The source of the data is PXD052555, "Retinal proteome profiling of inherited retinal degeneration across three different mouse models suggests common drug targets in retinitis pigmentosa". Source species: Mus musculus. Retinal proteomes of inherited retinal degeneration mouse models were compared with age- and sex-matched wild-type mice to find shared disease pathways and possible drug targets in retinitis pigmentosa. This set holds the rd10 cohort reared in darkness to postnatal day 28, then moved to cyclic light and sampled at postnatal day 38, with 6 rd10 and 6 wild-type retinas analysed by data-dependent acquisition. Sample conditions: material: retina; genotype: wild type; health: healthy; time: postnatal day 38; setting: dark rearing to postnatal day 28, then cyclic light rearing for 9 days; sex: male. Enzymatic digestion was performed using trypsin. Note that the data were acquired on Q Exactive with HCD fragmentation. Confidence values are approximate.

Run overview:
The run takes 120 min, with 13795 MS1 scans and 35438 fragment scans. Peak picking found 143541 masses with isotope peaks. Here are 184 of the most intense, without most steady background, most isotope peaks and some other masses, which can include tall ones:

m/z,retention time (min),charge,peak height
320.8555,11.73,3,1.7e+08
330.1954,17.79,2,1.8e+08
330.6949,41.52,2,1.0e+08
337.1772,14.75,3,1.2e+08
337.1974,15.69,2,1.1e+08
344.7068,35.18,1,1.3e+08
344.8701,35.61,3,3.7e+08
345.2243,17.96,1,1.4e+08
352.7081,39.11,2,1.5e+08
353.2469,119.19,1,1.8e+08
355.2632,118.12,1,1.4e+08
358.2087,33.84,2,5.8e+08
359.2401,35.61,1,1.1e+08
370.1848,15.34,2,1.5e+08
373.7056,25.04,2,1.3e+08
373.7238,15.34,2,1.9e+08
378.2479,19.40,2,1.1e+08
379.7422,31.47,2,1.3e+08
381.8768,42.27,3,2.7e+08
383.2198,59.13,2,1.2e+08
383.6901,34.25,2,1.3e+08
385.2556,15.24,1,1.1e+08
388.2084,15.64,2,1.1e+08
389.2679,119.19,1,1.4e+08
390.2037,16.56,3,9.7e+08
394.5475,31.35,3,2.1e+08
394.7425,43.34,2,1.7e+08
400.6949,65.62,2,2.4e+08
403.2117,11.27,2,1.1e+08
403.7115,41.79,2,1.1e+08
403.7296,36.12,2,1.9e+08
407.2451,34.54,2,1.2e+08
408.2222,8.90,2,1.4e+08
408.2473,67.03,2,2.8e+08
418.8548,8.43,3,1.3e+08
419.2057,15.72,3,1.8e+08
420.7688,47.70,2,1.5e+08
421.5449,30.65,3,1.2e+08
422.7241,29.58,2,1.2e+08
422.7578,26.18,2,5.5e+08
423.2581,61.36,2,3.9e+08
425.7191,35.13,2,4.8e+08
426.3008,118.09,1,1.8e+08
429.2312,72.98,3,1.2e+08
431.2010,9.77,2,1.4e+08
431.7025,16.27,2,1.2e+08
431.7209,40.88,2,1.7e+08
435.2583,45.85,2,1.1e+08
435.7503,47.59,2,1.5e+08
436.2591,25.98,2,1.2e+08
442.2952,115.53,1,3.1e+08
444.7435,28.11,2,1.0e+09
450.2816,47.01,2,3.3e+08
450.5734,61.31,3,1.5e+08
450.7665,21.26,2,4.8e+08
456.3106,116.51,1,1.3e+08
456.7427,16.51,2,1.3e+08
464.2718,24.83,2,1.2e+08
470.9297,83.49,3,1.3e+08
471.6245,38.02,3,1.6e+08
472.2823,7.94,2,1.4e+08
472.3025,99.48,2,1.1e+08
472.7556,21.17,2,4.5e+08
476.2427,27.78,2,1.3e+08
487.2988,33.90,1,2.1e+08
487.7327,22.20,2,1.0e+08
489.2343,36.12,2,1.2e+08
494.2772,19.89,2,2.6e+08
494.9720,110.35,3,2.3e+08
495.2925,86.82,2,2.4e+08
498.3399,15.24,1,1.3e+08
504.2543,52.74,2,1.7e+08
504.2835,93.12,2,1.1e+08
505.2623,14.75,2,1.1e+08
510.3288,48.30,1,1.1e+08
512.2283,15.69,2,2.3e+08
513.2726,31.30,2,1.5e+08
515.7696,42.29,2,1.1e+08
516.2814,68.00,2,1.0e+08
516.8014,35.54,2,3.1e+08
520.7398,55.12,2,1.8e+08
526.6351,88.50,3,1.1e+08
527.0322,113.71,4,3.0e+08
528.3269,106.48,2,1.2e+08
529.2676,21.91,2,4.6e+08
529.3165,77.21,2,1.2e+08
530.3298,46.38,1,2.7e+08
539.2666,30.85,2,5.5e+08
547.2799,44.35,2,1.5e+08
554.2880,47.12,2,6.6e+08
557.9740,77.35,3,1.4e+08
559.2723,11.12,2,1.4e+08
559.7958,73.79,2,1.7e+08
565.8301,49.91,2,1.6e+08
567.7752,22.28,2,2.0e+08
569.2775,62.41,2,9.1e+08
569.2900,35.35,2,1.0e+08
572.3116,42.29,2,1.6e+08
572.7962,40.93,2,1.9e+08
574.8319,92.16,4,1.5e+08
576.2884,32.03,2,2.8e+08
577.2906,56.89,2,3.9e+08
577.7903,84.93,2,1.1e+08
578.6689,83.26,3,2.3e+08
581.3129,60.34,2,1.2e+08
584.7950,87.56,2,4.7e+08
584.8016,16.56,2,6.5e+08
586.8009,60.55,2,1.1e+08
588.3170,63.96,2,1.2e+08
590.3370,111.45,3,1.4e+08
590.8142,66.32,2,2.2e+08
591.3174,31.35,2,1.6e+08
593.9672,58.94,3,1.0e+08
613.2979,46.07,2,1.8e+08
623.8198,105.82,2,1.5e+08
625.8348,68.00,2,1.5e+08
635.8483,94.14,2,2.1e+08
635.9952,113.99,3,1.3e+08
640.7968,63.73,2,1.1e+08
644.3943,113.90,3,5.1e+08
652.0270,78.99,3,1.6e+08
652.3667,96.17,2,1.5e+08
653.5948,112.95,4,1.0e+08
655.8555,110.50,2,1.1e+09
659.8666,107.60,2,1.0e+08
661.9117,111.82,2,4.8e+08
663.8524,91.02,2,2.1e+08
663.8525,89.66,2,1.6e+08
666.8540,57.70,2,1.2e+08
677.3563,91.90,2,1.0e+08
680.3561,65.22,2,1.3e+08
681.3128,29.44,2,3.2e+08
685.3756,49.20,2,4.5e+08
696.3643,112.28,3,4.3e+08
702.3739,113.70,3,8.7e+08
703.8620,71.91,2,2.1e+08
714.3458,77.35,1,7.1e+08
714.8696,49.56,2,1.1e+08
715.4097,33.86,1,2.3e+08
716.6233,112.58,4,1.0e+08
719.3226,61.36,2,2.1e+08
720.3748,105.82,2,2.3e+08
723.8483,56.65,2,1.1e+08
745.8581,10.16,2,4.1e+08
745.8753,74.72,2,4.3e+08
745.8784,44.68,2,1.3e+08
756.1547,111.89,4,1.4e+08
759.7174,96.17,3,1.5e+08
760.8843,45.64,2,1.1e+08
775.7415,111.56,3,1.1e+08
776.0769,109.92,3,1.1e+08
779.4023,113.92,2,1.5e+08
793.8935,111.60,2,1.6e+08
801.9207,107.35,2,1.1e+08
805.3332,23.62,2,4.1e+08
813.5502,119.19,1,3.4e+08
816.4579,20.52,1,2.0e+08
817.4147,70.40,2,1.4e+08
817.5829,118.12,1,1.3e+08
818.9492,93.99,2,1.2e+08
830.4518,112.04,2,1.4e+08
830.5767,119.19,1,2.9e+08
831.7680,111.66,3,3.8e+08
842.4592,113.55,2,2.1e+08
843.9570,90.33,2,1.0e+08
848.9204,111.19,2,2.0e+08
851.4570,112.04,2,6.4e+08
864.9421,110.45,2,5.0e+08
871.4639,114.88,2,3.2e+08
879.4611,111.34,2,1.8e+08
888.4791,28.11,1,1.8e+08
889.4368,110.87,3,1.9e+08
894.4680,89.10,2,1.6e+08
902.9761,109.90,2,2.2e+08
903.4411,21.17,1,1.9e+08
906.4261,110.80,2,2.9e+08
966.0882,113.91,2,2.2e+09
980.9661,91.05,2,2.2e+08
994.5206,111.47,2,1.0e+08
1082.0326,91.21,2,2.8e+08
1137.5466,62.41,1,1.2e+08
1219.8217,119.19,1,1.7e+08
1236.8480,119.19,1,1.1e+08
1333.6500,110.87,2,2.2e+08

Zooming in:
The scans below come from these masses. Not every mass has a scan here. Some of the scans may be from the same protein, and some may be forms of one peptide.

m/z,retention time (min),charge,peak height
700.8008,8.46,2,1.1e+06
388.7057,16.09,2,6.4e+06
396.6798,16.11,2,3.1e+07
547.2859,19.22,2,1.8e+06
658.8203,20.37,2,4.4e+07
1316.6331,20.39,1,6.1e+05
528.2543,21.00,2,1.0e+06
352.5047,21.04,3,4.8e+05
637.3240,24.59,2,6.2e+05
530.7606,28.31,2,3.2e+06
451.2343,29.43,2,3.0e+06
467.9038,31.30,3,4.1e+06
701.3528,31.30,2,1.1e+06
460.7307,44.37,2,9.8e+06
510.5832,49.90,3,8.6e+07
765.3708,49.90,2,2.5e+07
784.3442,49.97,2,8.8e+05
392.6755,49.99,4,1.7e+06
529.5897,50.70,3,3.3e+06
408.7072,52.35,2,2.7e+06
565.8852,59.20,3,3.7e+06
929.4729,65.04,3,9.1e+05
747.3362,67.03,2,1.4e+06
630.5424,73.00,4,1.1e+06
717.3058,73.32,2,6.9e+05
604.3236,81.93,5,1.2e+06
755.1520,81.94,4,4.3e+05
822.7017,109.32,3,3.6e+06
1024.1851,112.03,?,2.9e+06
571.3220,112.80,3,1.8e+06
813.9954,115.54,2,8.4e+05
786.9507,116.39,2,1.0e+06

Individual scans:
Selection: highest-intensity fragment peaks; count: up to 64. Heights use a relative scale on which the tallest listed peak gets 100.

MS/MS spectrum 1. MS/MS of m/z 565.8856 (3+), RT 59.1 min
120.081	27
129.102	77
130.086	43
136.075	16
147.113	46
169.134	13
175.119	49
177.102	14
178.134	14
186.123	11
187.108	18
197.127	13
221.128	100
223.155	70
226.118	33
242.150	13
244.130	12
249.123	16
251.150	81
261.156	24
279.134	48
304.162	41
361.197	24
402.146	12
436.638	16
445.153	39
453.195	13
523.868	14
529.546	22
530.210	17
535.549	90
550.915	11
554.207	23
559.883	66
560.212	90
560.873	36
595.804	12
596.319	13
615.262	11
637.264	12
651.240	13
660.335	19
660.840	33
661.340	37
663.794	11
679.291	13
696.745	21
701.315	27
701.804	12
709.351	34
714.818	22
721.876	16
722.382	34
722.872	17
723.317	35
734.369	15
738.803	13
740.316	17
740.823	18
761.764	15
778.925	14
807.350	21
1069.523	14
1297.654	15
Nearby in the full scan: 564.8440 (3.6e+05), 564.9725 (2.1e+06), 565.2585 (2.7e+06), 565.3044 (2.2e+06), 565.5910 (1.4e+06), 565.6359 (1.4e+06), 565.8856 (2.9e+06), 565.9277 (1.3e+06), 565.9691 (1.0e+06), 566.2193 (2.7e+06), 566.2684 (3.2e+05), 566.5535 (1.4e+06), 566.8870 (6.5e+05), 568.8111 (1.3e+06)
First choice: C(+57.02)C(+57.02)EEVRDYIEER, carrying a calcium ion in place of two protons (+37.947 Da) at an undetermined site
ID confidence: outside chance
Alternatives: none
Protein: Guanine nucleotide-binding protein G(T) subunit gamma-T1 (Gngt1, Q61012), if the peptide is right
Peak labels:
| m/z | ion |
|---|---|
| 136.075 | Y immonium |
| 175.119 | y1 |
| 304.162 | y2 |
| 436.638 | b6 2+ |
| 559.883 | parent-H2O 3+ |
| 560.212 | parent-NH3 3+ |
| 615.262 | y9-NH3 2+ |
| 679.291 | y10-H2O 2+ |
| 696.745 | b10 2+ |
| 709.351 | y5 |
| 807.350 | y6-NH3 |

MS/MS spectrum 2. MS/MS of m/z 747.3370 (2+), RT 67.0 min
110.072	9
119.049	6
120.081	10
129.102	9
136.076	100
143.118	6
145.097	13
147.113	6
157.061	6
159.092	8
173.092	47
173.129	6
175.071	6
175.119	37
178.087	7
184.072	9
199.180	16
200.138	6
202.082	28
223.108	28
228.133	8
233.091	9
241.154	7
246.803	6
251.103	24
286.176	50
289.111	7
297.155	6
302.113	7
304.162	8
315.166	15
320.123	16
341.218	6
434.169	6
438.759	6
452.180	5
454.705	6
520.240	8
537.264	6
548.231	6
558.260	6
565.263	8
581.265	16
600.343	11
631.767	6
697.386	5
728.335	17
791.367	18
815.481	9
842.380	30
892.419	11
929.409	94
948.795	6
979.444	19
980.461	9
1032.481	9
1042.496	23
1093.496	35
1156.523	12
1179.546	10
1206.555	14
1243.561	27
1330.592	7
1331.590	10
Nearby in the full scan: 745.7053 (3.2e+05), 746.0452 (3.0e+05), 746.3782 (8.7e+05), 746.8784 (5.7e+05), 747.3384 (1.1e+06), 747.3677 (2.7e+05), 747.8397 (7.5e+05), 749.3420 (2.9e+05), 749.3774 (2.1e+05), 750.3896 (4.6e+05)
First choice: YSSNLSNFNYER
ID confidence: secure
Alternatives: none
Protein: Apoptosis inhibitor 5 (Api5, O35841)
Peak labels:
| m/z | ion |
|---|---|
| 120.081 | F immonium |
| 136.076 | Y immonium |
| 157.061 | internal SS-H2O |
| 175.071 | internal SS |
| 175.119 | y1 |
| 184.072 | internal SN-H2O |
| 200.138 | internal NL-CO |
| 202.082 | internal SN |
| 223.108 | a2 |
| 228.133 | internal NL |
| 233.091 | b2-H2O |
| 251.103 | b2 |
| 289.111 | internal SSN |
| 297.155 | internal SNL-H2O |
| 304.162 | y2 |
| 315.166 | internal SNL |
| 320.123 | b3-H2O |
| 434.169 | b4-H2O |
| 452.180 | b4 |
| 537.264 | a5 |
| 548.231 | b5-NH3 |
| 565.263 | b5 |
| 581.265 | y4 |
| 728.335 | y5 |
| 842.380 | y6 |
| 929.409 | y7 |
| 1042.496 | y8 |
| 1156.523 | y9 |
| 1243.561 | y10 |
| 1330.592 | y11 |
| 1331.590 | y11 M+1 |

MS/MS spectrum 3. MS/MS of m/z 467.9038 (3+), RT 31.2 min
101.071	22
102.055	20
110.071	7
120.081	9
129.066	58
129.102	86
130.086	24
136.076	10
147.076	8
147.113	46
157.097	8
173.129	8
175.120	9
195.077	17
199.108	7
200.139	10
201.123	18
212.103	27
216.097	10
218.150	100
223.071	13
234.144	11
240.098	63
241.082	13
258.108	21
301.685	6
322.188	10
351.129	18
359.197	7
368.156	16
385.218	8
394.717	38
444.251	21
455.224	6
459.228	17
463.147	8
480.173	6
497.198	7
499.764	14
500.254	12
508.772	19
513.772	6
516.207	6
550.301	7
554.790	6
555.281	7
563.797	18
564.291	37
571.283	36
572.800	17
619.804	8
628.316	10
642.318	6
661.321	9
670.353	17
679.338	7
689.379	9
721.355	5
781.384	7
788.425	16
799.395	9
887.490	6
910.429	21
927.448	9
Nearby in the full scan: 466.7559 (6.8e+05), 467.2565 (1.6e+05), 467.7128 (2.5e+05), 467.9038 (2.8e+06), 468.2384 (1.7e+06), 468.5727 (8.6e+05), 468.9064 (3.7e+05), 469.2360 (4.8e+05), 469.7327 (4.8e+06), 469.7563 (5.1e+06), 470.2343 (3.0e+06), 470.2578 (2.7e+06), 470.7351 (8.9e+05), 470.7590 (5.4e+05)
First choice: EQQEVADRLDAK
ID confidence: secure
Alternatives: none
Protein: Serine hydrolase RBBP9 (Rbbp9, O88851)
Peak labels:
| m/z | ion |
|---|---|
| 101.071 | Q immonium |
| 102.055 | a1 |
| 129.102 | y1-H2O |
| 130.086 | y1-NH3 |
| 147.113 | y1 |
| 200.139 | y2-H2O |
| 201.123 | y2-NH3 |
| 218.150 | y2 |
| 240.098 | b2-H2O |
| 241.082 | b2-NH3 |
| 258.108 | b2 |
| 301.685 | y5 2+ |
| 359.197 | y6 2+ |
| 368.156 | b3-H2O |
| 385.218 | internal DRL |
| 394.717 | y7 2+ |
| 444.251 | y8 2+ |
| 497.198 | b4-H2O |
| 499.764 | y9-H2O 2+ |
| 500.254 | y9-NH3 2+ |
| 508.772 | y9 2+ |
| 563.797 | y10-H2O 2+ |
| 564.291 | y10-NH3 2+ |
| 572.800 | y10 2+ |
| 628.316 | y11-NH3 2+ |
| 788.425 | y7 |
| 887.490 | y8 |

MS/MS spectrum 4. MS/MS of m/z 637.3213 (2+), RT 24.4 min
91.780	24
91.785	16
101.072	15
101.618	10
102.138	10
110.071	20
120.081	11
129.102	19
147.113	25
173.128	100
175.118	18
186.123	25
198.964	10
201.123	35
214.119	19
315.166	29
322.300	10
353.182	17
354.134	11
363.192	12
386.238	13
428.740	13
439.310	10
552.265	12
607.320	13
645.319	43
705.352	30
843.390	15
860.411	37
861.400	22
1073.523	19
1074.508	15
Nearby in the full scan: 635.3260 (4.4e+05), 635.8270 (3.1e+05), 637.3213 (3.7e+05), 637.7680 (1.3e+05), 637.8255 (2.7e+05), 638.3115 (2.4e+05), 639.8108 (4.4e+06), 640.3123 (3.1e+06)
First choice: TVNVNTPGQSEK
ID confidence: secure
Alternatives: none
Protein: Zinc finger CCCH domain-containing protein 4 (Zc3h4, Q6ZPZ3)
Peak labels:
| m/z | ion |
|---|---|
| 101.072 | Q immonium |
| 129.102 | y1-H2O |
| 147.113 | y1 |
| 173.128 | a2 |
| 186.123 | internal VN-CO |
| 201.123 | b2 |
| 214.119 | internal VN |
| 315.166 | b3 |
| 645.319 | y6 |
| 843.390 | y8-NH3 |
| 860.411 | y8 |
| 1073.523 | y10 |

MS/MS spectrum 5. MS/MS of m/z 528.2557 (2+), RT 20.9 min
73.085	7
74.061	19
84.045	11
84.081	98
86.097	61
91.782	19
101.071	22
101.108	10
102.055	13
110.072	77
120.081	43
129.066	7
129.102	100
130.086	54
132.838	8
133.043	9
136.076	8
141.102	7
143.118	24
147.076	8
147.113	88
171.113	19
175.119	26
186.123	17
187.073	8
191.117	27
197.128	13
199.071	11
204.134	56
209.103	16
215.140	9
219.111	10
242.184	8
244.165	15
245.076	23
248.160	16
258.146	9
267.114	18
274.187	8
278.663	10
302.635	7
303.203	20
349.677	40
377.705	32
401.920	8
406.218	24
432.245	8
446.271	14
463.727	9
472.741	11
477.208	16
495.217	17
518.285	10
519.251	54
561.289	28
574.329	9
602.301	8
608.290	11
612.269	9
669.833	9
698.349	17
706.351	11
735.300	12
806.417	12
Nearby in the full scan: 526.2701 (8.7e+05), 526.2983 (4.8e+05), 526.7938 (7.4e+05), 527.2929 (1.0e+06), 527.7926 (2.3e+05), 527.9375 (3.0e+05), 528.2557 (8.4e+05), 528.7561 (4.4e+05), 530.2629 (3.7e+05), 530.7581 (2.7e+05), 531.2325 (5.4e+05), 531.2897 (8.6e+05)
First choice: EDLHEEVGK
ID confidence: secure
Alternatives: none
Protein: High mobility group nucleosome-binding domain-containing protein 5 (Hmgn5, Q9JL35)
Peak labels:
| m/z | ion |
|---|---|
| 84.045 | E-H2O immonium |
| 84.081 | K-NH3 immonium |
| 86.097 | L/I immonium |
| 101.108 | K immonium |
| 102.055 | a1 |
| 110.072 | H immonium |
| 129.102 | y1-H2O |
| 130.086 | y1-NH3 |
| 147.113 | y1 |
| 186.123 | y2-H2O |
| 204.134 | y2 |
| 245.076 | b2 |
| 303.203 | y3 |
| 349.677 | y6 2+ |
| 406.218 | y7 2+ |
| 432.245 | y4 |
| 463.727 | y8 2+ |
| 477.208 | b4-H2O |
| 495.217 | b4 |
| 519.251 | parent-H2O 2+ |
| 561.289 | y5 |
| 698.349 | y6 |
| 735.300 | b6-H2O |

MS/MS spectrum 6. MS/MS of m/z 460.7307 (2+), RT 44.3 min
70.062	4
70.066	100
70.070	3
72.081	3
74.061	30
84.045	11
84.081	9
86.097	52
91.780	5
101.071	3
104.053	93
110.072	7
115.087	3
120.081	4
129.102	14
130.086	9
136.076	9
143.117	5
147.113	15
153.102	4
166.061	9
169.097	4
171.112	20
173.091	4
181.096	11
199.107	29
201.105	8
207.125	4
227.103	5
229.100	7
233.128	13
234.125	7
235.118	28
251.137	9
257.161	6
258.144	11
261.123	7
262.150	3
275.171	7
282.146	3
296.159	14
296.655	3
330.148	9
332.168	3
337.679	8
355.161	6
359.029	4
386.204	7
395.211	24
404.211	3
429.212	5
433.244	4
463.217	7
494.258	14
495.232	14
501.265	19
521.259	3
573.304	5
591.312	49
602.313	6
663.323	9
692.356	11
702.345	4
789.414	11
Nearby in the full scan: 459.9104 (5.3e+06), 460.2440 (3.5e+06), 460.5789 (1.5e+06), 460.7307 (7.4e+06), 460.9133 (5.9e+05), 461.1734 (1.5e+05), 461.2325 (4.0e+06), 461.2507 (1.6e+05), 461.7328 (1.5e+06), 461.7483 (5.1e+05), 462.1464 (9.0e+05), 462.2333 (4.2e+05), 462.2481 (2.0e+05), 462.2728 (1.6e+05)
First choice: MPTPPSYK
ID confidence: secure
Alternatives: none
Protein: Transketolase (Tkt, P40142)
Peak labels:
| m/z | ion |
|---|---|
| 70.066 | P immonium |
| 74.061 | T immonium |
| 84.081 | K-NH3 immonium |
| 104.053 | M immonium |
| 129.102 | y1-H2O |
| 130.086 | y1-NH3 |
| 136.076 | Y immonium |
| 147.113 | y1 |
| 171.112 | internal PT-CO |
| 181.096 | internal PT-H2O |
| 199.107 | internal PT |
| 201.105 | a2 |
| 229.100 | b2 |
| 282.146 | internal PPS |
| 296.159 | y5 2+ |
| 330.148 | b3 |
| 337.679 | y6-H2O 2+ |
| 386.204 | y7-H2O 2+ |
| 395.211 | y7 2+ |
| 494.258 | y4 |
| 573.304 | y5-H2O |
| 591.312 | y5 |
| 692.356 | y6 |
| 789.414 | y7 |
Likely co-fragmented peptide: PHPYPALTPEQK, 3+, precursor 459.91. Ions: b2 235.118, y2 275.171, b3 332.168, y3 404.211, b4 495.232, y4 501.265, y5 602.313, b6 663.323

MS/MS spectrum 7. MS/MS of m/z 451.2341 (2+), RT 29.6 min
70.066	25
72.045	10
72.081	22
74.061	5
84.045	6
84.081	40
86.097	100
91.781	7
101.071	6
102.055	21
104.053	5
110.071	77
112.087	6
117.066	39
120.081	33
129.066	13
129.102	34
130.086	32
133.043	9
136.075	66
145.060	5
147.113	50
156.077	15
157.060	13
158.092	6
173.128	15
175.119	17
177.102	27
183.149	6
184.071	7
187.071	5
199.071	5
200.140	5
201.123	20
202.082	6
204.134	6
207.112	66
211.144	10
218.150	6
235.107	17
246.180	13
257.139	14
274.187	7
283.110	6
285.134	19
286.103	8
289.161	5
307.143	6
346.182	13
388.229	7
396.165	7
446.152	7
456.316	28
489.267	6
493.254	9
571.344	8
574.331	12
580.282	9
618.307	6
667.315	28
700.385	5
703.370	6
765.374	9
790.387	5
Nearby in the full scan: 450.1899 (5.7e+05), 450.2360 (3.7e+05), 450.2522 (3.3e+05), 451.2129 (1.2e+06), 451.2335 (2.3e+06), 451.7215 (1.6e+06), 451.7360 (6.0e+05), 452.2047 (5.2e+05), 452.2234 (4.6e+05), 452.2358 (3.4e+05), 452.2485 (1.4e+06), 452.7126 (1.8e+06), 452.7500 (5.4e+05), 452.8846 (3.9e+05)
First choice: (+57.02)-SGEDPLVK
ID confidence: probable
Alternatives: none
Protein: Guanine nucleotide-binding protein G(T) subunit gamma-T1 (Gngt1, Q61012) (or a close relative)
Peak labels:
| m/z | ion |
|---|---|
| 70.066 | P immonium |
| 72.081 | V immonium |
| 84.045 | E-H2O immonium |
| 84.081 | K-NH3 immonium |
| 86.097 | L/I immonium |
| 102.055 | E immonium |
| 117.066 | a1 |
| 129.102 | y1-H2O |
| 130.086 | y1-NH3 |
| 145.060 | b1 |
| 147.113 | y1 |
| 184.071 | b2-H2O |
| 202.082 | b2 |
| 246.180 | y2 |
| 446.152 | b4 |
| 456.316 | y4 |
| 571.344 | y5 |
| 700.385 | y6 |

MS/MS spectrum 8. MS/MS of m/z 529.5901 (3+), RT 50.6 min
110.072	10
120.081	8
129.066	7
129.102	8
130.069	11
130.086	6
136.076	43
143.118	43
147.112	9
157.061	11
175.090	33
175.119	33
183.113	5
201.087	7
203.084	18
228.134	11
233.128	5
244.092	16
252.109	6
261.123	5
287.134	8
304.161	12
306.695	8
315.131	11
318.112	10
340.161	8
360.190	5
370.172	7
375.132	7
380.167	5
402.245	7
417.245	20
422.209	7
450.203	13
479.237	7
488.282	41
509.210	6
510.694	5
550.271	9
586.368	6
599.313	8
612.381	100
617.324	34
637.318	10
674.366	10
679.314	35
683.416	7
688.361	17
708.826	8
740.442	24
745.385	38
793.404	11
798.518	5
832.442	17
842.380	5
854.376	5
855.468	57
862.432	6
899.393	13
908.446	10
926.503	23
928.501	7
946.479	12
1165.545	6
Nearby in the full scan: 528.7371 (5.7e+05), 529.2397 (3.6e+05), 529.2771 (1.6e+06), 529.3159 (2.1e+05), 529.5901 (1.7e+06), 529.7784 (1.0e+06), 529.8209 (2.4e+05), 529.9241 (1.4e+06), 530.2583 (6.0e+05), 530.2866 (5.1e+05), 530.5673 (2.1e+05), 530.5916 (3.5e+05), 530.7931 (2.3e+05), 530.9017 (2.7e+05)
First choice: (+57.02)-IGGHGAEYGAEALER
ID confidence: uncertain
Alternatives: IGGH(+57.02)GAEYGAEALER, outside chance
The doubt is over which residue is modified.
Protein: Hemoglobin subunit alpha (Hba, P01942) (or a close relative), if the peptide is right
Peak labels (best match):
| m/z | ion |
|---|---|
| 110.072 | H immonium |
| 129.066 | internal GA |
| 136.076 | Y immonium |
| 143.118 | a1 |
| 175.119 | y1 |
| 201.087 | internal AE |
| 228.134 | b2 |
| 252.109 | internal GGH |
| 287.134 | y2-NH3 |
| 304.161 | y2 |
| 340.161 | b7 2+ |
| 417.245 | y3 |
| 422.209 | b4 |
| 450.203 | b9 2+ |
| 479.237 | b5 |
| 488.282 | y4 |
| 550.271 | b6 |
| 599.313 | y5-H2O |
| 617.324 | y5 |
| 679.314 | b7 |
| 688.361 | y6 |
| 708.826 | y14 2+ |
| 745.385 | y7 |
| 842.380 | b8 |
| 899.393 | b9 |
| 908.446 | y8 |
| 1165.545 | y11 |

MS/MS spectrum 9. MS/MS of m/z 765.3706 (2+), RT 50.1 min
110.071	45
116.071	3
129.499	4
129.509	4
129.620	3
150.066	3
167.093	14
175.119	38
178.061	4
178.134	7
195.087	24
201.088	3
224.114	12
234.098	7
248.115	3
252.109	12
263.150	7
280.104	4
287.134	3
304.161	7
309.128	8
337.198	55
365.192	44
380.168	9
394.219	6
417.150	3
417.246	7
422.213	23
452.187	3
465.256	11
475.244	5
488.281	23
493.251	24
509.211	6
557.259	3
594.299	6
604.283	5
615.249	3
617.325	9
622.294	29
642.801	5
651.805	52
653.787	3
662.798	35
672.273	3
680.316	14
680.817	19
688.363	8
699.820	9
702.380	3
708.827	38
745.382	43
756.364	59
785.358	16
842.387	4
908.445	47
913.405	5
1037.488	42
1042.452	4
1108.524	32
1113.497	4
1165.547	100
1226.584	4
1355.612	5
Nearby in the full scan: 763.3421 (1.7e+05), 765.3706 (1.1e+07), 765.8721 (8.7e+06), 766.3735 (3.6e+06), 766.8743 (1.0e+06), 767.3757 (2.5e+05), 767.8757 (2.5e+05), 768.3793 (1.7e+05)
First choice: IGGHGAEYGAEALER
ID confidence: secure
Alternatives: none
Protein: Hemoglobin subunit alpha (Hba, P01942) (or a close relative)
Peak labels:
| m/z | ion |
|---|---|
| 110.071 | H immonium |
| 167.093 | internal GH-CO |
| 175.119 | y1 |
| 195.087 | internal GH |
| 201.088 | internal AE |
| 252.109 | internal GGH |
| 287.134 | y2-NH3 |
| 304.161 | y2 |
| 309.128 | internal GGHG |
| 337.198 | a4 |
| 365.192 | b4 |
| 394.219 | a5 |
| 417.246 | y3 |
| 422.213 | b5 |
| 465.256 | a6 |
| 475.244 | b6-H2O |
| 488.281 | y4 |
| 493.251 | b6 |
| 594.299 | a7 |
| 604.283 | b7-H2O |
| 617.325 | y5 |
| 622.294 | b7 |
| 642.801 | y12-H2O 2+ |
| 651.805 | y12 2+ |
| 680.316 | y13 2+ |
| 680.817 | y13 2+ M+1 |
| 688.363 | y6 |
| 699.820 | y14-H2O 2+ |
| 708.827 | y14 2+ |
| 745.382 | y7 |
| 756.364 | parent-H2O 2+ |
| 785.358 | b8 |
| 908.445 | y8 |
| 1037.488 | y9 |
| 1042.452 | b11 |
| 1108.524 | y10 |
| 1113.497 | b12 |
| 1165.547 | y11 |
| 1226.584 | b13 |
| 1355.612 | b14 |

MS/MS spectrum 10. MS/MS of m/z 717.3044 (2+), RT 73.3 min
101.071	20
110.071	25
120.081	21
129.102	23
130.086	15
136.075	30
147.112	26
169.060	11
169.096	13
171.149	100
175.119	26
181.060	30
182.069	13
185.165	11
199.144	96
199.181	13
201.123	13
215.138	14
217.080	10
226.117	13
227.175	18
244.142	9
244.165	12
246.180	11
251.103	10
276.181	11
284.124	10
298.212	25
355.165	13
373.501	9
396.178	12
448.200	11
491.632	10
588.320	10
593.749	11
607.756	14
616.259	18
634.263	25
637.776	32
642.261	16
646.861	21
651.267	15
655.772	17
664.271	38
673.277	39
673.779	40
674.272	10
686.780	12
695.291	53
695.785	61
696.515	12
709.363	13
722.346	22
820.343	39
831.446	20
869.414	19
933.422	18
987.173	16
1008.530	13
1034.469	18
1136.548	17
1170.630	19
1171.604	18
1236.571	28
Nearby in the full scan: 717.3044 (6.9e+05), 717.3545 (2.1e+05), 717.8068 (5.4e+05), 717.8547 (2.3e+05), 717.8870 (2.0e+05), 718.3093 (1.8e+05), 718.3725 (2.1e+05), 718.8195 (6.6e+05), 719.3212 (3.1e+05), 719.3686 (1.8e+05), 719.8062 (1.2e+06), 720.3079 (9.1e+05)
First choice: none found

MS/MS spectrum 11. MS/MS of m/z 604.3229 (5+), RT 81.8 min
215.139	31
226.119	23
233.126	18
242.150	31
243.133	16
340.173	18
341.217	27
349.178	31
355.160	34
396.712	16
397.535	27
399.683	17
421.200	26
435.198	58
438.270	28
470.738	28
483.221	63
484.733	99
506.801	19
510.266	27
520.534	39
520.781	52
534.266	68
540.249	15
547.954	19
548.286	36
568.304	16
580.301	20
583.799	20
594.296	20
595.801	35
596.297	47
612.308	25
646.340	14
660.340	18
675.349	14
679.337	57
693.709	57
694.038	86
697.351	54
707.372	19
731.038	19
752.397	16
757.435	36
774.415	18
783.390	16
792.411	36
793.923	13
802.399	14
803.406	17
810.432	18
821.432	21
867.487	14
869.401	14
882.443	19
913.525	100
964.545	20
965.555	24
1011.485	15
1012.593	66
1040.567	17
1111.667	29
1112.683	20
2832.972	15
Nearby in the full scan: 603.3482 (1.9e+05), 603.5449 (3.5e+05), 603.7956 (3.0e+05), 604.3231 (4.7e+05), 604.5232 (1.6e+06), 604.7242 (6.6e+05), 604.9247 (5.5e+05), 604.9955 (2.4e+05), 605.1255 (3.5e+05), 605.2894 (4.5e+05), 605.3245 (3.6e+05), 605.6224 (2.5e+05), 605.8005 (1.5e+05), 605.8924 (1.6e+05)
First choice: PQEQLTLEPYERDHAVVVGVYRPPPK
ID confidence: secure
Alternatives: none
Protein: rRNA 2'-O-methyltransferase fibrillarin (Fbl, P35550) (or a close relative)
Peak labels:
| m/z | ion |
|---|---|
| 226.119 | b2 |
| 341.217 | y3 |
| 355.160 | b3 |
| 438.270 | y4 |
| 483.221 | b4 |
| 506.801 | y9 2+ |
| 679.337 | b6-H2O |
| 693.709 | y18 3+ |
| 694.038 | y18 3+ M+1 |
| 697.351 | b6 |
| 757.435 | y6 |
| 774.415 | y20 3+ |
| 810.432 | b7 |
| 913.525 | y8 |
| 1012.593 | y9 |
| 1111.667 | y10 |

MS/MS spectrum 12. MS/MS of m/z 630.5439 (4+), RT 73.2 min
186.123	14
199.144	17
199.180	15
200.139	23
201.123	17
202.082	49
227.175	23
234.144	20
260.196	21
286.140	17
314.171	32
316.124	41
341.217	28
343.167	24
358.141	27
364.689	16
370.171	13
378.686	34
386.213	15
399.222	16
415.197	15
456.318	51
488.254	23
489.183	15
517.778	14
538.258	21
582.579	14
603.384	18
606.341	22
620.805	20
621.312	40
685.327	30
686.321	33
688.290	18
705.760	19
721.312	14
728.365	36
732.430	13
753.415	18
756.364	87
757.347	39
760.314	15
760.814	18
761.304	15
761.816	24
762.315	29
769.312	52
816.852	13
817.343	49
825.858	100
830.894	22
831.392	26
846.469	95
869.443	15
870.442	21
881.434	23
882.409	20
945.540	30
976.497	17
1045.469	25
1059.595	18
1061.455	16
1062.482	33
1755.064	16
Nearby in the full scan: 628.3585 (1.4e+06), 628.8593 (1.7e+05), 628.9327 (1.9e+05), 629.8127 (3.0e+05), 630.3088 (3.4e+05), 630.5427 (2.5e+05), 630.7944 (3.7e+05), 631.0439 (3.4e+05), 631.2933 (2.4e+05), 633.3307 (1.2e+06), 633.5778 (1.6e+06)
First choice: TSRPENAIIYSNNEDFQVGQAK with a potassium ion in place of a proton (+37.956 Da); the site is not settled
ID confidence: uncertain
Alternatives: none
Protein: Transketolase (Tkt, P40142), if the peptide is right
Peak labels:
| m/z | ion |
|---|---|
| 200.139 | y2-H2O |
| 201.123 | y2-NH3 |
| 286.140 | b5 2+ |
| 316.124 | internal SNN |
| 343.167 | b6 2+ |
| 370.171 | b7-NH3 2+ |
| 378.686 | b7 2+ |
| 685.327 | b6 |
| 728.365 | a7 |
| 756.364 | b7 |
| 760.314 | y13-H2O 2+ |
| 760.814 | y13-NH3 2+ |
| 769.312 | y13 2+ |
| 816.852 | y14-H2O 2+ |
| 817.343 | y14-NH3 2+ |
| 825.858 | y14 2+ |
| 869.443 | b8 |
| 882.409 | y15 2+ |

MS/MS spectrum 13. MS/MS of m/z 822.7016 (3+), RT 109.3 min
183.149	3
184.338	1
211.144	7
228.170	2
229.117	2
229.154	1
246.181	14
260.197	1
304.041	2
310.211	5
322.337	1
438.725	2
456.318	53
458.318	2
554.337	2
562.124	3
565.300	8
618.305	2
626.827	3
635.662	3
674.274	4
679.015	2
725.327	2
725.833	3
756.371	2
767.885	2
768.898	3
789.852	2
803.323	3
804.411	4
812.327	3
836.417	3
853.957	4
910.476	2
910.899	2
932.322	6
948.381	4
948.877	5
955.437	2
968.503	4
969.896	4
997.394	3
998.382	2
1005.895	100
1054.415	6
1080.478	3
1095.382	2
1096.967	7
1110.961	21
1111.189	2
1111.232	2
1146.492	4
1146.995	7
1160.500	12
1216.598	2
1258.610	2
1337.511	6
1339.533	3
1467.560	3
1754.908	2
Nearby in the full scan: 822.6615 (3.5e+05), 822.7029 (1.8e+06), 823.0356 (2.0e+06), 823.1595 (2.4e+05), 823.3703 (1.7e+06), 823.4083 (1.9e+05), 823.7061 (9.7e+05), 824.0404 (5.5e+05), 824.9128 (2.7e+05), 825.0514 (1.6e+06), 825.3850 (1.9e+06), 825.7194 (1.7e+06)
First choice: C(+39.99)C(+57.02)EEVRDYIEERSGEDPLVK
ID confidence: probable
Alternatives: none
Protein: Guanine nucleotide-binding protein G(T) subunit gamma-T1 (Gngt1, Q61012)
Peak labels:
| m/z | ion |
|---|---|
| 183.149 | internal PL-CO |
| 211.144 | internal PL |
| 228.170 | y2-H2O |
| 229.117 | internal EV |
| 229.154 | y2-NH3 |
| 246.181 | y2 |
| 304.041 | b2 |
| 310.211 | internal PLV |
| 456.318 | y4 |
| 562.124 | b4 |
| 565.300 | y10 2+ |
| 767.885 | y13 2+ |
| 803.323 | b12-NH3 2+ |
| 932.322 | b7 |
| 948.381 | b15 2+ |
| 948.877 | b15 2+ M+1 |
| 1005.895 | b16 2+ |
| 1054.415 | b17 2+ |
| 1095.382 | b8 |
| 1110.961 | b18 2+ |
| 1160.500 | b19 2+ |
| 1258.610 | y11 |
| 1337.511 | b10 |

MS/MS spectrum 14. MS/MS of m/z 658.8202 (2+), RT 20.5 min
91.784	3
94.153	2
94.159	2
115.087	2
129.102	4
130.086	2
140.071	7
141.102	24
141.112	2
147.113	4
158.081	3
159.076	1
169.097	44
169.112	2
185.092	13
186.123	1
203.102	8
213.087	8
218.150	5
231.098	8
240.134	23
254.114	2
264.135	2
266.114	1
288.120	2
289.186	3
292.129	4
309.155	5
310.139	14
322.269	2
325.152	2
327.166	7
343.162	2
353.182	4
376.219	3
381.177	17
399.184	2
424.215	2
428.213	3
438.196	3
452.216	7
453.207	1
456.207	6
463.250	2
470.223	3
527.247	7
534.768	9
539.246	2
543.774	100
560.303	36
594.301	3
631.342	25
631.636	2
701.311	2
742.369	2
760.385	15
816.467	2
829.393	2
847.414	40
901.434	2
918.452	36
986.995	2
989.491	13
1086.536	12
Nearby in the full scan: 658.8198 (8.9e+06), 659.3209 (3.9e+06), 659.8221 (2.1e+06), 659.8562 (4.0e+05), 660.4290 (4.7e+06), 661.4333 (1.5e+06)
First choice: ETPAASEAPSSAAK
ID confidence: secure
Alternatives: none
Protein: Brain acid soluble protein 1 (Basp1, Q91XV3)
Peak labels:
| m/z | ion |
|---|---|
| 129.102 | y1-H2O |
| 130.086 | y1-NH3 |
| 141.102 | internal PA-CO |
| 147.113 | y1 |
| 159.076 | internal AS |
| 169.097 | internal PA |
| 185.092 | internal PS |
| 203.102 | a2 |
| 213.087 | b2-H2O |
| 218.150 | y2 |
| 231.098 | b2 |
| 240.134 | internal PAA |
| 288.120 | internal ASE |
| 289.186 | y3 |
| 310.139 | b3-H2O |
| 327.166 | internal PAAS |
| 343.162 | internal APSS |
| 376.219 | y4 |
| 381.177 | b4-H2O |
| 399.184 | b4 |
| 424.215 | y9 2+ |
| 452.216 | b5-H2O |
| 456.207 | internal PAASE |
| 463.250 | y5 |
| 470.223 | b5 |
| 527.247 | internal PAASEA |
| 534.768 | y12-H2O 2+ |
| 539.246 | b6-H2O |
| 543.774 | y12 2+ |
| 560.303 | y6 |
| 594.301 | y13 2+ |
| 631.342 | y7 |
| 742.369 | y8-H2O |
| 760.385 | y8 |
| 847.414 | y9 |
| 901.434 | y10-NH3 |
| 918.452 | y10 |
| 989.491 | y11 |
| 1086.536 | y12 |

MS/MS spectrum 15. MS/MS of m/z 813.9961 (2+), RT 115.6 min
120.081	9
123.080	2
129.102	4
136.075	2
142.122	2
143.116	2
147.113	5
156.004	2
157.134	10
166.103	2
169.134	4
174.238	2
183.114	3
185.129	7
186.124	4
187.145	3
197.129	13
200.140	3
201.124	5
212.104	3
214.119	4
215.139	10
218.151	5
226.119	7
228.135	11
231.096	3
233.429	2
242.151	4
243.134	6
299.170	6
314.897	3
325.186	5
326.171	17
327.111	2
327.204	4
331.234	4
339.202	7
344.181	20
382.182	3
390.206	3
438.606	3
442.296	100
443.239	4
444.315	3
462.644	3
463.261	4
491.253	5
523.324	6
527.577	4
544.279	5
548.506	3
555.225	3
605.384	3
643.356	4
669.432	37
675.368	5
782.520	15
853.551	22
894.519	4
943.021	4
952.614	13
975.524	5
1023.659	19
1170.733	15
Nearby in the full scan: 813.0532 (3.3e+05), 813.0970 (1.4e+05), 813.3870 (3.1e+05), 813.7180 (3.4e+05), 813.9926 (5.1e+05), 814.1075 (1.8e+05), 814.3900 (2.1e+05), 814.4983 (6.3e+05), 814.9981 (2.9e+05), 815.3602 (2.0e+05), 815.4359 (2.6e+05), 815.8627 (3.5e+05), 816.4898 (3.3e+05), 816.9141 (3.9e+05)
First choice: ITELFAVALPQLLAK
ID confidence: secure
Alternatives: none
Protein: Cohesin subunit SA-2 (Stag2, O35638)
Peak labels:
| m/z | ion |
|---|---|
| 120.081 | F immonium |
| 129.102 | y1-H2O |
| 147.113 | y1 |
| 157.134 | internal AL-CO |
| 185.129 | internal AL |
| 187.145 | a2 |
| 197.129 | b2-H2O |
| 200.140 | y2-H2O |
| 201.124 | y2-NH3 |
| 215.139 | b2 |
| 218.151 | y2 |
| 226.119 | internal PQ |
| 231.096 | internal TE |
| 242.151 | internal QL |
| 243.134 | internal EL |
| 326.171 | b3-H2O |
| 331.234 | y3 |
| 339.202 | internal LPQ |
| 344.181 | b3 |
| 390.206 | internal ELF |
| 444.315 | y4 |
| 491.253 | internal TELF |
| 523.324 | internal PQLLA |
| 669.432 | y6 |
| 675.368 | b6 |
| 782.520 | y7 |
| 853.551 | y8 |
| 952.614 | y9 |
| 1023.659 | y10 |
| 1170.733 | y11 |

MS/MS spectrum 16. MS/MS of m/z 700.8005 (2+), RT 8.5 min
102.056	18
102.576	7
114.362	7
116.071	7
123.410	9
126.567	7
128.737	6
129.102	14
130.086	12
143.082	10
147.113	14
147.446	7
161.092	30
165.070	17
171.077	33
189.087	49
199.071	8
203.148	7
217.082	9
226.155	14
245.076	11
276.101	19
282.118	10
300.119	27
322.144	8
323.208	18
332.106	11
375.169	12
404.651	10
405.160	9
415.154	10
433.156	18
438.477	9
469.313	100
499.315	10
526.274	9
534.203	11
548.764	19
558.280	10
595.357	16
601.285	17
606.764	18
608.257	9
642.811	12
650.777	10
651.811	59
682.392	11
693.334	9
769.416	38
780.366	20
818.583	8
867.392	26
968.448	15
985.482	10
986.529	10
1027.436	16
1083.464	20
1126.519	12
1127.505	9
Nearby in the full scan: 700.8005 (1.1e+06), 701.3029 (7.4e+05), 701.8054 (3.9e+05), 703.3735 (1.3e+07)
First choice: TSEDTSSGS(+79.97)PPKK
ID confidence: secure
Alternatives: none
Protein: Apoptosis inhibitor 5 (Api5, O35841)
Peak labels:
| m/z | ion |
|---|---|
| 102.056 | E immonium |
| 129.102 | y1-H2O |
| 130.086 | y1-NH3 |
| 147.113 | y1 |
| 161.092 | a2 |
| 171.077 | b2-H2O |
| 189.087 | b2 |
| 199.071 | internal SE-H2O |
| 217.082 | internal SE |
| 226.155 | internal PK |
| 245.076 | internal ED |
| 300.119 | b3-H2O |
| 323.208 | internal PPK |
| 332.106 | internal SED |
| 405.160 | a4 |
| 433.156 | b4 |
| 469.313 | y4 |
| 534.203 | b5 |
| 595.357 | y6-H3PO4 |
| 601.285 | y12-H3PO4 2+ |
| 606.764 | y11 2+ |
| 651.811 | parent-H3PO4 2+ |
| 682.392 | y7-H3PO4 |
| 693.334 | y6 |
| 769.416 | y8-H3PO4 |
| 780.366 | y7 |
| 867.392 | y8 |
| 968.448 | y9 |
| 985.482 | y10-H3PO4 |
| 1083.464 | y10 |

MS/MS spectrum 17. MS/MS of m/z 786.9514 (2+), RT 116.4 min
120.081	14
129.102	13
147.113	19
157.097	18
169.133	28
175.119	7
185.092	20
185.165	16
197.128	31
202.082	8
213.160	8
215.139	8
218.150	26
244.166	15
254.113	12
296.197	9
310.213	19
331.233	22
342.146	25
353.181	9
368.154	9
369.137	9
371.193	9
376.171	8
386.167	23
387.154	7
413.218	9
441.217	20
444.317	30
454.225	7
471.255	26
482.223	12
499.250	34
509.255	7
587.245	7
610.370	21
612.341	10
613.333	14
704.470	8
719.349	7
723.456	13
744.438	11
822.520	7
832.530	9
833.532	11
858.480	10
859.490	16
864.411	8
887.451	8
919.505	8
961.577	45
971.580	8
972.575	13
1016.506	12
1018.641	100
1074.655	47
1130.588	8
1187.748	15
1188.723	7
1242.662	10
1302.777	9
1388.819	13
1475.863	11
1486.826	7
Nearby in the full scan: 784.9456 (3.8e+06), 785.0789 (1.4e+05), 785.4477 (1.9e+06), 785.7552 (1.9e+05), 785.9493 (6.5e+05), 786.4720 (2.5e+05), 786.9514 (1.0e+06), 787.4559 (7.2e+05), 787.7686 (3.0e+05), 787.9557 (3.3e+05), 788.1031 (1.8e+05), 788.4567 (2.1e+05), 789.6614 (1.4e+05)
First choice: PSSNLLEQFILLAK
ID confidence: secure
Alternatives: none
Protein: COP9 signalosome complex subunit 7b (Cops7b, Q8BV13)
Peak labels:
| m/z | ion |
|---|---|
| 120.081 | F immonium |
| 129.102 | y1-H2O |
| 147.113 | y1 |
| 157.097 | a2 |
| 185.092 | b2 |
| 202.082 | internal SN |
| 218.150 | y2 |
| 254.113 | b3-H2O |
| 331.233 | y3 |
| 353.181 | internal LEQ-H2O |
| 368.154 | b4-H2O |
| 369.137 | b4-NH3 |
| 371.193 | internal LEQ |
| 386.167 | b4 |
| 444.317 | y4 |
| 471.255 | a5 |
| 482.223 | b5-NH3 |
| 499.250 | b5 |
| 612.341 | b6 |
| 704.470 | y6 |
| 832.530 | y7 |
| 961.577 | y8 |
| 1016.506 | b9 |
| 1074.655 | y9 |
| 1187.748 | y10 |
| 1242.662 | b11 |
| 1388.819 | y12 |
| 1475.863 | y13 |

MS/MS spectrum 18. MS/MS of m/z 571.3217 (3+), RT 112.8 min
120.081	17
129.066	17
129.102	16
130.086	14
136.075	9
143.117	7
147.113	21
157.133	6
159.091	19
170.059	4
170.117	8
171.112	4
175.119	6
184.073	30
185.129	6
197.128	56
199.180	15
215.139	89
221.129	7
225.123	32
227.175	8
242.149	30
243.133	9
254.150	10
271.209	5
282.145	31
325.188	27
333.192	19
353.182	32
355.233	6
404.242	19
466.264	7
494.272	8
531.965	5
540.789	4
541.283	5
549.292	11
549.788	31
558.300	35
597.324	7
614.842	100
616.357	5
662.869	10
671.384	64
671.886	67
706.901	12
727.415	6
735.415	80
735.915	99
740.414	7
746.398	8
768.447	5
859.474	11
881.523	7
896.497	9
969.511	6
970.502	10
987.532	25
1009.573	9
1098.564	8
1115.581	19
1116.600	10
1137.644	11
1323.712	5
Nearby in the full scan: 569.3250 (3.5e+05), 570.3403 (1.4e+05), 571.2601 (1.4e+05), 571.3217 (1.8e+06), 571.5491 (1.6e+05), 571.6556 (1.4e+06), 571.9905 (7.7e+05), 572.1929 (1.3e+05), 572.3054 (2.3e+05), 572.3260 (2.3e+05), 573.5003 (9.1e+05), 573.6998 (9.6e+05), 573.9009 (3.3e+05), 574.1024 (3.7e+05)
First choice: EIGALLQQLREQWK
ID confidence: secure
Alternatives: none
Protein: CCA tRNA nucleotidyltransferase 1, mitochondrial (Trnt1, Q8K1J6)
Peak labels:
| m/z | ion |
|---|---|
| 129.066 | internal GA |
| 129.102 | y1-H2O |
| 130.086 | y1-NH3 |
| 143.117 | internal IG-CO |
| 147.113 | y1 |
| 157.133 | internal AL-CO |
| 159.091 | W immonium |
| 171.112 | internal IG |
| 185.129 | internal AL |
| 199.180 | internal LL-CO |
| 215.139 | a2 |
| 225.123 | b2-H2O |
| 227.175 | internal LL |
| 242.149 | internal LQ |
| 243.133 | b2 |
| 282.145 | b3-H2O |
| 333.192 | y2 |
| 353.182 | b4-H2O |
| 355.233 | internal LLQ |
| 466.264 | b5-H2O |
| 494.272 | y7 2+ |
| 549.292 | y8-H2O 2+ |
| 549.788 | y8-NH3 2+ |
| 558.300 | y8 2+ |
| 614.842 | y9 2+ |
| 662.869 | y10-NH3 2+ |
| 671.384 | y10 2+ |
| 671.886 | y10 2+ M+1 |
| 706.901 | y11 2+ |
| 735.415 | y12 2+ |
| 735.915 | y12 2+ M+1 |
| 746.398 | y5 |
| 859.474 | y6 |
| 969.511 | y7-H2O |
| 970.502 | y7-NH3 |
| 987.532 | y7 |
| 1098.564 | y8-NH3 |
| 1115.581 | y8 |

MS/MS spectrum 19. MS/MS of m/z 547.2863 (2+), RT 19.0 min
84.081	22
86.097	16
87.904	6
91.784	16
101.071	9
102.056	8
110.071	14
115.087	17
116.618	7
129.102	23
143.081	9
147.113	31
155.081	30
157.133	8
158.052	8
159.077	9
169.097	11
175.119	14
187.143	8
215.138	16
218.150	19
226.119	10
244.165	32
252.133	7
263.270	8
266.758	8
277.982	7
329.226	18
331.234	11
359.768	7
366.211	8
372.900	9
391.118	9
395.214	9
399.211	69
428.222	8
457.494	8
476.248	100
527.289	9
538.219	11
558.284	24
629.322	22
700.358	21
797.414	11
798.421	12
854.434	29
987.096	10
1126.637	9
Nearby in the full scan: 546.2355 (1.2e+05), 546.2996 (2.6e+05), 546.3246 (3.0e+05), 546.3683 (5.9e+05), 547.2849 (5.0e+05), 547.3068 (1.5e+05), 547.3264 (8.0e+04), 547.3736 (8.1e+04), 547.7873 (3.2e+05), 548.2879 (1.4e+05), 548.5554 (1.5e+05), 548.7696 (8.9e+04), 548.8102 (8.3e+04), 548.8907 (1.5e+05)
First choice: AAPGPAAGGEAPK
ID confidence: secure
Alternatives: none
Protein: Brain acid soluble protein 1 (Basp1, Q91XV3)
Peak labels:
| m/z | ion |
|---|---|
| 84.081 | K-NH3 immonium |
| 102.056 | E immonium |
| 115.087 | a2 |
| 129.102 | y1-H2O |
| 143.081 | b2 |
| 147.113 | y1 |
| 155.081 | internal PG |
| 169.097 | internal AP |
| 226.119 | internal APG |
| 244.165 | y2 |
| 252.133 | internal PGP |
| 399.211 | y9 2+ |
| 476.248 | y11 2+ |
| 558.284 | y6 |
| 629.322 | y7 |
| 700.358 | y8 |
| 797.414 | y9 |
| 854.434 | y10 |

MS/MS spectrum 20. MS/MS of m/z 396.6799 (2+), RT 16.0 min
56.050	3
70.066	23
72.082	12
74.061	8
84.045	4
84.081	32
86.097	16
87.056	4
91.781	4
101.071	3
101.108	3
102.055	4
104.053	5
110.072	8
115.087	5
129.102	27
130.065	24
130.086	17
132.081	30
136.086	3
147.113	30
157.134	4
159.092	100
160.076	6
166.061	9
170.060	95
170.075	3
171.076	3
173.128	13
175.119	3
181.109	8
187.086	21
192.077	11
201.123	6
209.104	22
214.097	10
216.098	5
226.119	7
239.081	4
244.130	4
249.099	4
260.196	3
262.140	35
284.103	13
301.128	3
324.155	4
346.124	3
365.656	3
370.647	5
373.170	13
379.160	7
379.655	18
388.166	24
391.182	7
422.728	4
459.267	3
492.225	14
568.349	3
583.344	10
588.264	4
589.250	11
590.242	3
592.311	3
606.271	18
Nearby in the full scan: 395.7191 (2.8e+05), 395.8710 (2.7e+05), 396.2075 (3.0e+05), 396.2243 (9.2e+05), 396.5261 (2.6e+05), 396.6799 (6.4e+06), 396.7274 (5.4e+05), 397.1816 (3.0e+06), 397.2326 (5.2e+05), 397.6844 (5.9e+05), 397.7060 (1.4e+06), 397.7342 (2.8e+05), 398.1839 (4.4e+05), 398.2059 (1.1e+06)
First choice: WADSADK
ID confidence: uncertain
Alternatives: none
Protein: Myelin protein zero-like 2 (Mpzl2, F6RG10), if the peptide is right
Peak labels:
| m/z | ion |
|---|---|
| 84.081 | K-NH3 immonium |
| 101.108 | K immonium |
| 129.102 | y1-H2O |
| 130.086 | y1-NH3 |
| 147.113 | y1 |
| 159.092 | W immonium |
| 244.130 | y2-H2O |
| 262.140 | y2 |
| 388.166 | parent-NH3 2+ |
| 588.264 | y6-H2O |
| 589.250 | y6-NH3 |
| 606.271 | y6 |

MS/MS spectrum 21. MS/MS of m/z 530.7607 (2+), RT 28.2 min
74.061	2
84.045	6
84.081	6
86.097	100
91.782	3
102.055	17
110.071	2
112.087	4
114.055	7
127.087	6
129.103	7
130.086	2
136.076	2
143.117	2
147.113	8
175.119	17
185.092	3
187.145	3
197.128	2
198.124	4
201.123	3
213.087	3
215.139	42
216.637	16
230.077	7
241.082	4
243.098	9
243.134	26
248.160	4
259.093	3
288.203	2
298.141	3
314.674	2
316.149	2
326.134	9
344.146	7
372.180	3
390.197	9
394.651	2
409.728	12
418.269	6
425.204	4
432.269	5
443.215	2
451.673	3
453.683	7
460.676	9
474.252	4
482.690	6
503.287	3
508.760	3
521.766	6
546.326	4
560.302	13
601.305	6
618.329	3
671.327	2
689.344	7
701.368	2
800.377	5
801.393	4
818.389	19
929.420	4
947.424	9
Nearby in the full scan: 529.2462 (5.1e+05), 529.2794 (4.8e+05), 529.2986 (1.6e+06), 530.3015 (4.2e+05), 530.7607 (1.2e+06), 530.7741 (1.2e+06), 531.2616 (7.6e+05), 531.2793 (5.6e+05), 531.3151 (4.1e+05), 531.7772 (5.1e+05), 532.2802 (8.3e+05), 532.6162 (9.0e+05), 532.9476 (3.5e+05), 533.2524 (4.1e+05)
First choice: IEEEGLNEK
ID confidence: secure
Alternatives: none
Protein: High mobility group nucleosome-binding domain-containing protein 5 (Hmgn5, Q9JL35)
Peak labels:
| m/z | ion |
|---|---|
| 84.045 | E-H2O immonium |
| 84.081 | K-NH3 immonium |
| 86.097 | L/I immonium |
| 102.055 | E immonium |
| 129.103 | y1-H2O |
| 130.086 | y1-NH3 |
| 147.113 | y1 |
| 215.139 | a2 |
| 241.082 | internal EE-H2O |
| 243.134 | b2 |
| 259.093 | internal EE |
| 372.180 | b3 |
| 390.197 | y3 |
| 503.287 | y4 |
| 521.766 | parent-H2O 2+ |
| 560.302 | y5 |
| 671.327 | b6 |
| 689.344 | y6 |
| 800.377 | y7-H2O |
| 818.389 | y7 |
| 929.420 | y8-H2O |
| 947.424 | y8 |

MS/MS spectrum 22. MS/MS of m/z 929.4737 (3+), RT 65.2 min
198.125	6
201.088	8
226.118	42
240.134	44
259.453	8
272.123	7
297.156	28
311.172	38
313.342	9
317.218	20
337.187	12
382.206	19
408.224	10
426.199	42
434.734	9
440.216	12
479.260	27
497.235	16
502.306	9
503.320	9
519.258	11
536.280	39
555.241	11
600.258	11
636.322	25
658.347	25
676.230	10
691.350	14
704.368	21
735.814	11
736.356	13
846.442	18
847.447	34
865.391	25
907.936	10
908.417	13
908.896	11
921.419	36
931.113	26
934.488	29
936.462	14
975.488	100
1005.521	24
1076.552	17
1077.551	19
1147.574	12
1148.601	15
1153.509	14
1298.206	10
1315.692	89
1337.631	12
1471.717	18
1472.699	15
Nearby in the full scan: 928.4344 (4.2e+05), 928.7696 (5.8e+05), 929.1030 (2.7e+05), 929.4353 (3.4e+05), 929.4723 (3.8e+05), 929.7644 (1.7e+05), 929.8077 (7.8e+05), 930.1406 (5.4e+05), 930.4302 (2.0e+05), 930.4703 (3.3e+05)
First choice: (+57.02)-APAPAAPAAAEPQAEAPAAAASSEQSVAVK
ID confidence: outside chance
Alternatives: none
Protein: Brain acid soluble protein 1 (Basp1, Q91XV3), if the peptide is right
Peak labels:
| m/z | ion |
|---|---|
| 198.125 | a2 |
| 201.088 | internal AE |
| 226.118 | b2 |
| 240.134 | internal APA |
| 272.123 | internal AAE |
| 297.156 | b3 |
| 311.172 | internal APAA |
| 317.218 | y3 |
| 337.187 | internal PAPA |
| 382.206 | internal PAAAA |
| 408.224 | internal PAPAA |
| 426.199 | internal AEPQ |
| 440.216 | internal PAAAE |
| 479.260 | internal PAAPAA |
| 497.235 | internal PQAEA |
| 503.320 | y5 |
| 536.280 | b6 |
| 658.347 | y14 2+ |
| 704.368 | b8 |
| 846.442 | b10 |
| 847.447 | y8 |
| 934.488 | y9 |
| 975.488 | b11 |
| 1005.521 | y10 |
| 1076.552 | y11 |
| 1077.551 | y23 2+ |
| 1147.574 | y12 |
| 1315.692 | y14 |
| 1471.717 | b16 |

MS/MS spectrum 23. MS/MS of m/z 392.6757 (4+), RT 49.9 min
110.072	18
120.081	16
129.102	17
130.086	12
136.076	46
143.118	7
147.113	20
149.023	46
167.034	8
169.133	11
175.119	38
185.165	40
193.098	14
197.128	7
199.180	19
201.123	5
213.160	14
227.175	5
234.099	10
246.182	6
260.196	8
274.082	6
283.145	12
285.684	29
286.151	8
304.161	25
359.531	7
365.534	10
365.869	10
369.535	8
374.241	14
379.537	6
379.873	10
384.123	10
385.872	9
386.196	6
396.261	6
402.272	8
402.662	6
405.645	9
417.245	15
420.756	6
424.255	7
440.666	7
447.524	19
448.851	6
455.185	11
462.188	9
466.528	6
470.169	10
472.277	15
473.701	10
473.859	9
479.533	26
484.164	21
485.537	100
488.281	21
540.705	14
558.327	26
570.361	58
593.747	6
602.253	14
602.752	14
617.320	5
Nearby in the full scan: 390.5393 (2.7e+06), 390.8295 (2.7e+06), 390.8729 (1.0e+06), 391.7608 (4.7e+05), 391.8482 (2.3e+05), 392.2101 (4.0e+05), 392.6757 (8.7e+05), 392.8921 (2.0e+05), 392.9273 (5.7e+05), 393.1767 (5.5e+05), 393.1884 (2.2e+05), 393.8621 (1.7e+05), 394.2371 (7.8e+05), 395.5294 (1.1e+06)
Relative to scan 9, this peptide measures about 37.95 Da heavier. Recurring here: that scan's y1, y2, y3, y4 and y5.
First choice: IGGHGAEYGAEALER and a calcium ion in place of two protons (+37.947 Da), position not fixed by the fragments
ID confidence: probable
Alternatives: none
Protein: Hemoglobin subunit alpha (Hba, P01942) (or a close relative)
Peak labels:
| m/z | ion |
|---|---|
| 110.072 | H immonium |
| 136.076 | Y immonium |
| 143.118 | a2 |
| 175.119 | y1 |
| 286.151 | y2-H2O |
| 304.161 | y2 |
| 417.245 | y3 |
| 440.666 | b9 2+ |
| 447.524 | y12 3+ |
| 466.528 | y13 3+ |
| 485.537 | y14 3+ |
| 488.281 | y4 |
| 540.705 | b11 2+ |
| 602.253 | y11 2+ |
| 602.752 | y11 2+ M+1 |
| 617.320 | y5 |

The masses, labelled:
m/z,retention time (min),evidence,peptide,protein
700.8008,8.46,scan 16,TSEDTSSGS(+79.97)PPKK,Api5
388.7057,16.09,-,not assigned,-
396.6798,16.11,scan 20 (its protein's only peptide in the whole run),WADSADK (only a guess),"Mpzl2, if the peptide is right (rests on one peptide)"
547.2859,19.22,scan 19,AAPGPAAGGEAPK,Basp1
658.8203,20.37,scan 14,ETPAASEAPSSAAK,Basp1
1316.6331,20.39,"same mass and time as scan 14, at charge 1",ETPAASEAPSSAAK,Basp1
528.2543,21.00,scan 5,EDLHEEVGK,Hmgn5
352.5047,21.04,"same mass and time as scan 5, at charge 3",EDLHEEVGK,Hmgn5
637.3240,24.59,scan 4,TVNVNTPGQSEK,Zc3h4
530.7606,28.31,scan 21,IEEEGLNEK,Hmgn5
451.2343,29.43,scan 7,(+57.02)-SGEDPLVK,Gngt1 (or a close relative)
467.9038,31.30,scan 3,EQQEVADRLDAK,Rbbp9
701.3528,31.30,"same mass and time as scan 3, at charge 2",EQQEVADRLDAK,Rbbp9
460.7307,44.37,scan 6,MPTPPSYK,Tkt
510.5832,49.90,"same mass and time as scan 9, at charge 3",IGGHGAEYGAEALER,Hba (or a close relative)
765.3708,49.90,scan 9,IGGHGAEYGAEALER,Hba (or a close relative)
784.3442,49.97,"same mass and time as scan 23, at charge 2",IGGHGAEYGAEALER with a calcium ion in place of two protons (+37.947 Da); the site is not settled,Hba (or a close relative)
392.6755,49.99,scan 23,"IGGHGAEYGAEALER, carrying a calcium ion in place of two protons (+37.947 Da) at an undetermined site",Hba (or a close relative)
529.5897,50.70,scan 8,(+57.02)-IGGHGAEYGAEALER (uncertain),"Hba (or a close relative), if the peptide is right"
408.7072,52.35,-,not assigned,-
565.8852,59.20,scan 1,C(+57.02)C(+57.02)EEVRDYIEER with a calcium ion in place of two protons (+37.947 Da) (unlocalised) (only a guess),"Gngt1, if the peptide is right"
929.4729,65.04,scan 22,(+57.02)-APAPAAPAAAEPQAEAPAAAASSEQSVAVK (only a guess),"Basp1, if the peptide is right"
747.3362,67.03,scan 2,YSSNLSNFNYER,Api5
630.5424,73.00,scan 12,TSRPENAIIYSNNEDFQVGQAK with a potassium ion in place of a proton (+37.956 Da); the site is not settled (only a guess),"Tkt, if the peptide is right"
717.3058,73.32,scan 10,not assigned,-
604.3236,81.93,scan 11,PQEQLTLEPYERDHAVVVGVYRPPPK,Fbl (or a close relative)
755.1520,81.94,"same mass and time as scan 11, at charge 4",PQEQLTLEPYERDHAVVVGVYRPPPK,Fbl (or a close relative)
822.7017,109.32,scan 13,C(+39.99)C(+57.02)EEVRDYIEERSGEDPLVK,Gngt1
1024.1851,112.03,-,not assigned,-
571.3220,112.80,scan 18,EIGALLQQLREQWK,Trnt1
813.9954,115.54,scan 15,ITELFAVALPQLLAK,Stag2
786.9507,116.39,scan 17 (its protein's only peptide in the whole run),PSSNLLEQFILLAK,Cops7b (rests on one peptide)

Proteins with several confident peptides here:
- Scans 2 and 16: 2 peptides of Apoptosis inhibitor 5 (Api5, O35841). These scans cover residues 456-468 and 488-499 of its 504 residues.
- Scans 5 and 21: 2 peptides of High mobility group nucleosome-binding domain-containing protein 5 (Hmgn5, Q9JL35). These scans cover residues 153-161 and 246-254 of its 406 residues.
- Scans 7 and 13: 2 peptides of Guanine nucleotide-binding protein G(T) subunit gamma-T1 (Gngt1, Q61012). These scans cover residues 36-55 of its 74 residues. 1 of the peptides could also come from a close relative. Scan 1 may belong here too.
- Scans 14 and 19: 2 peptides of Brain acid soluble protein 1 (Basp1, Q91XV3). These scans cover residues 111-123 and 182-195 of its 226 residues. Scan 22 may belong here too.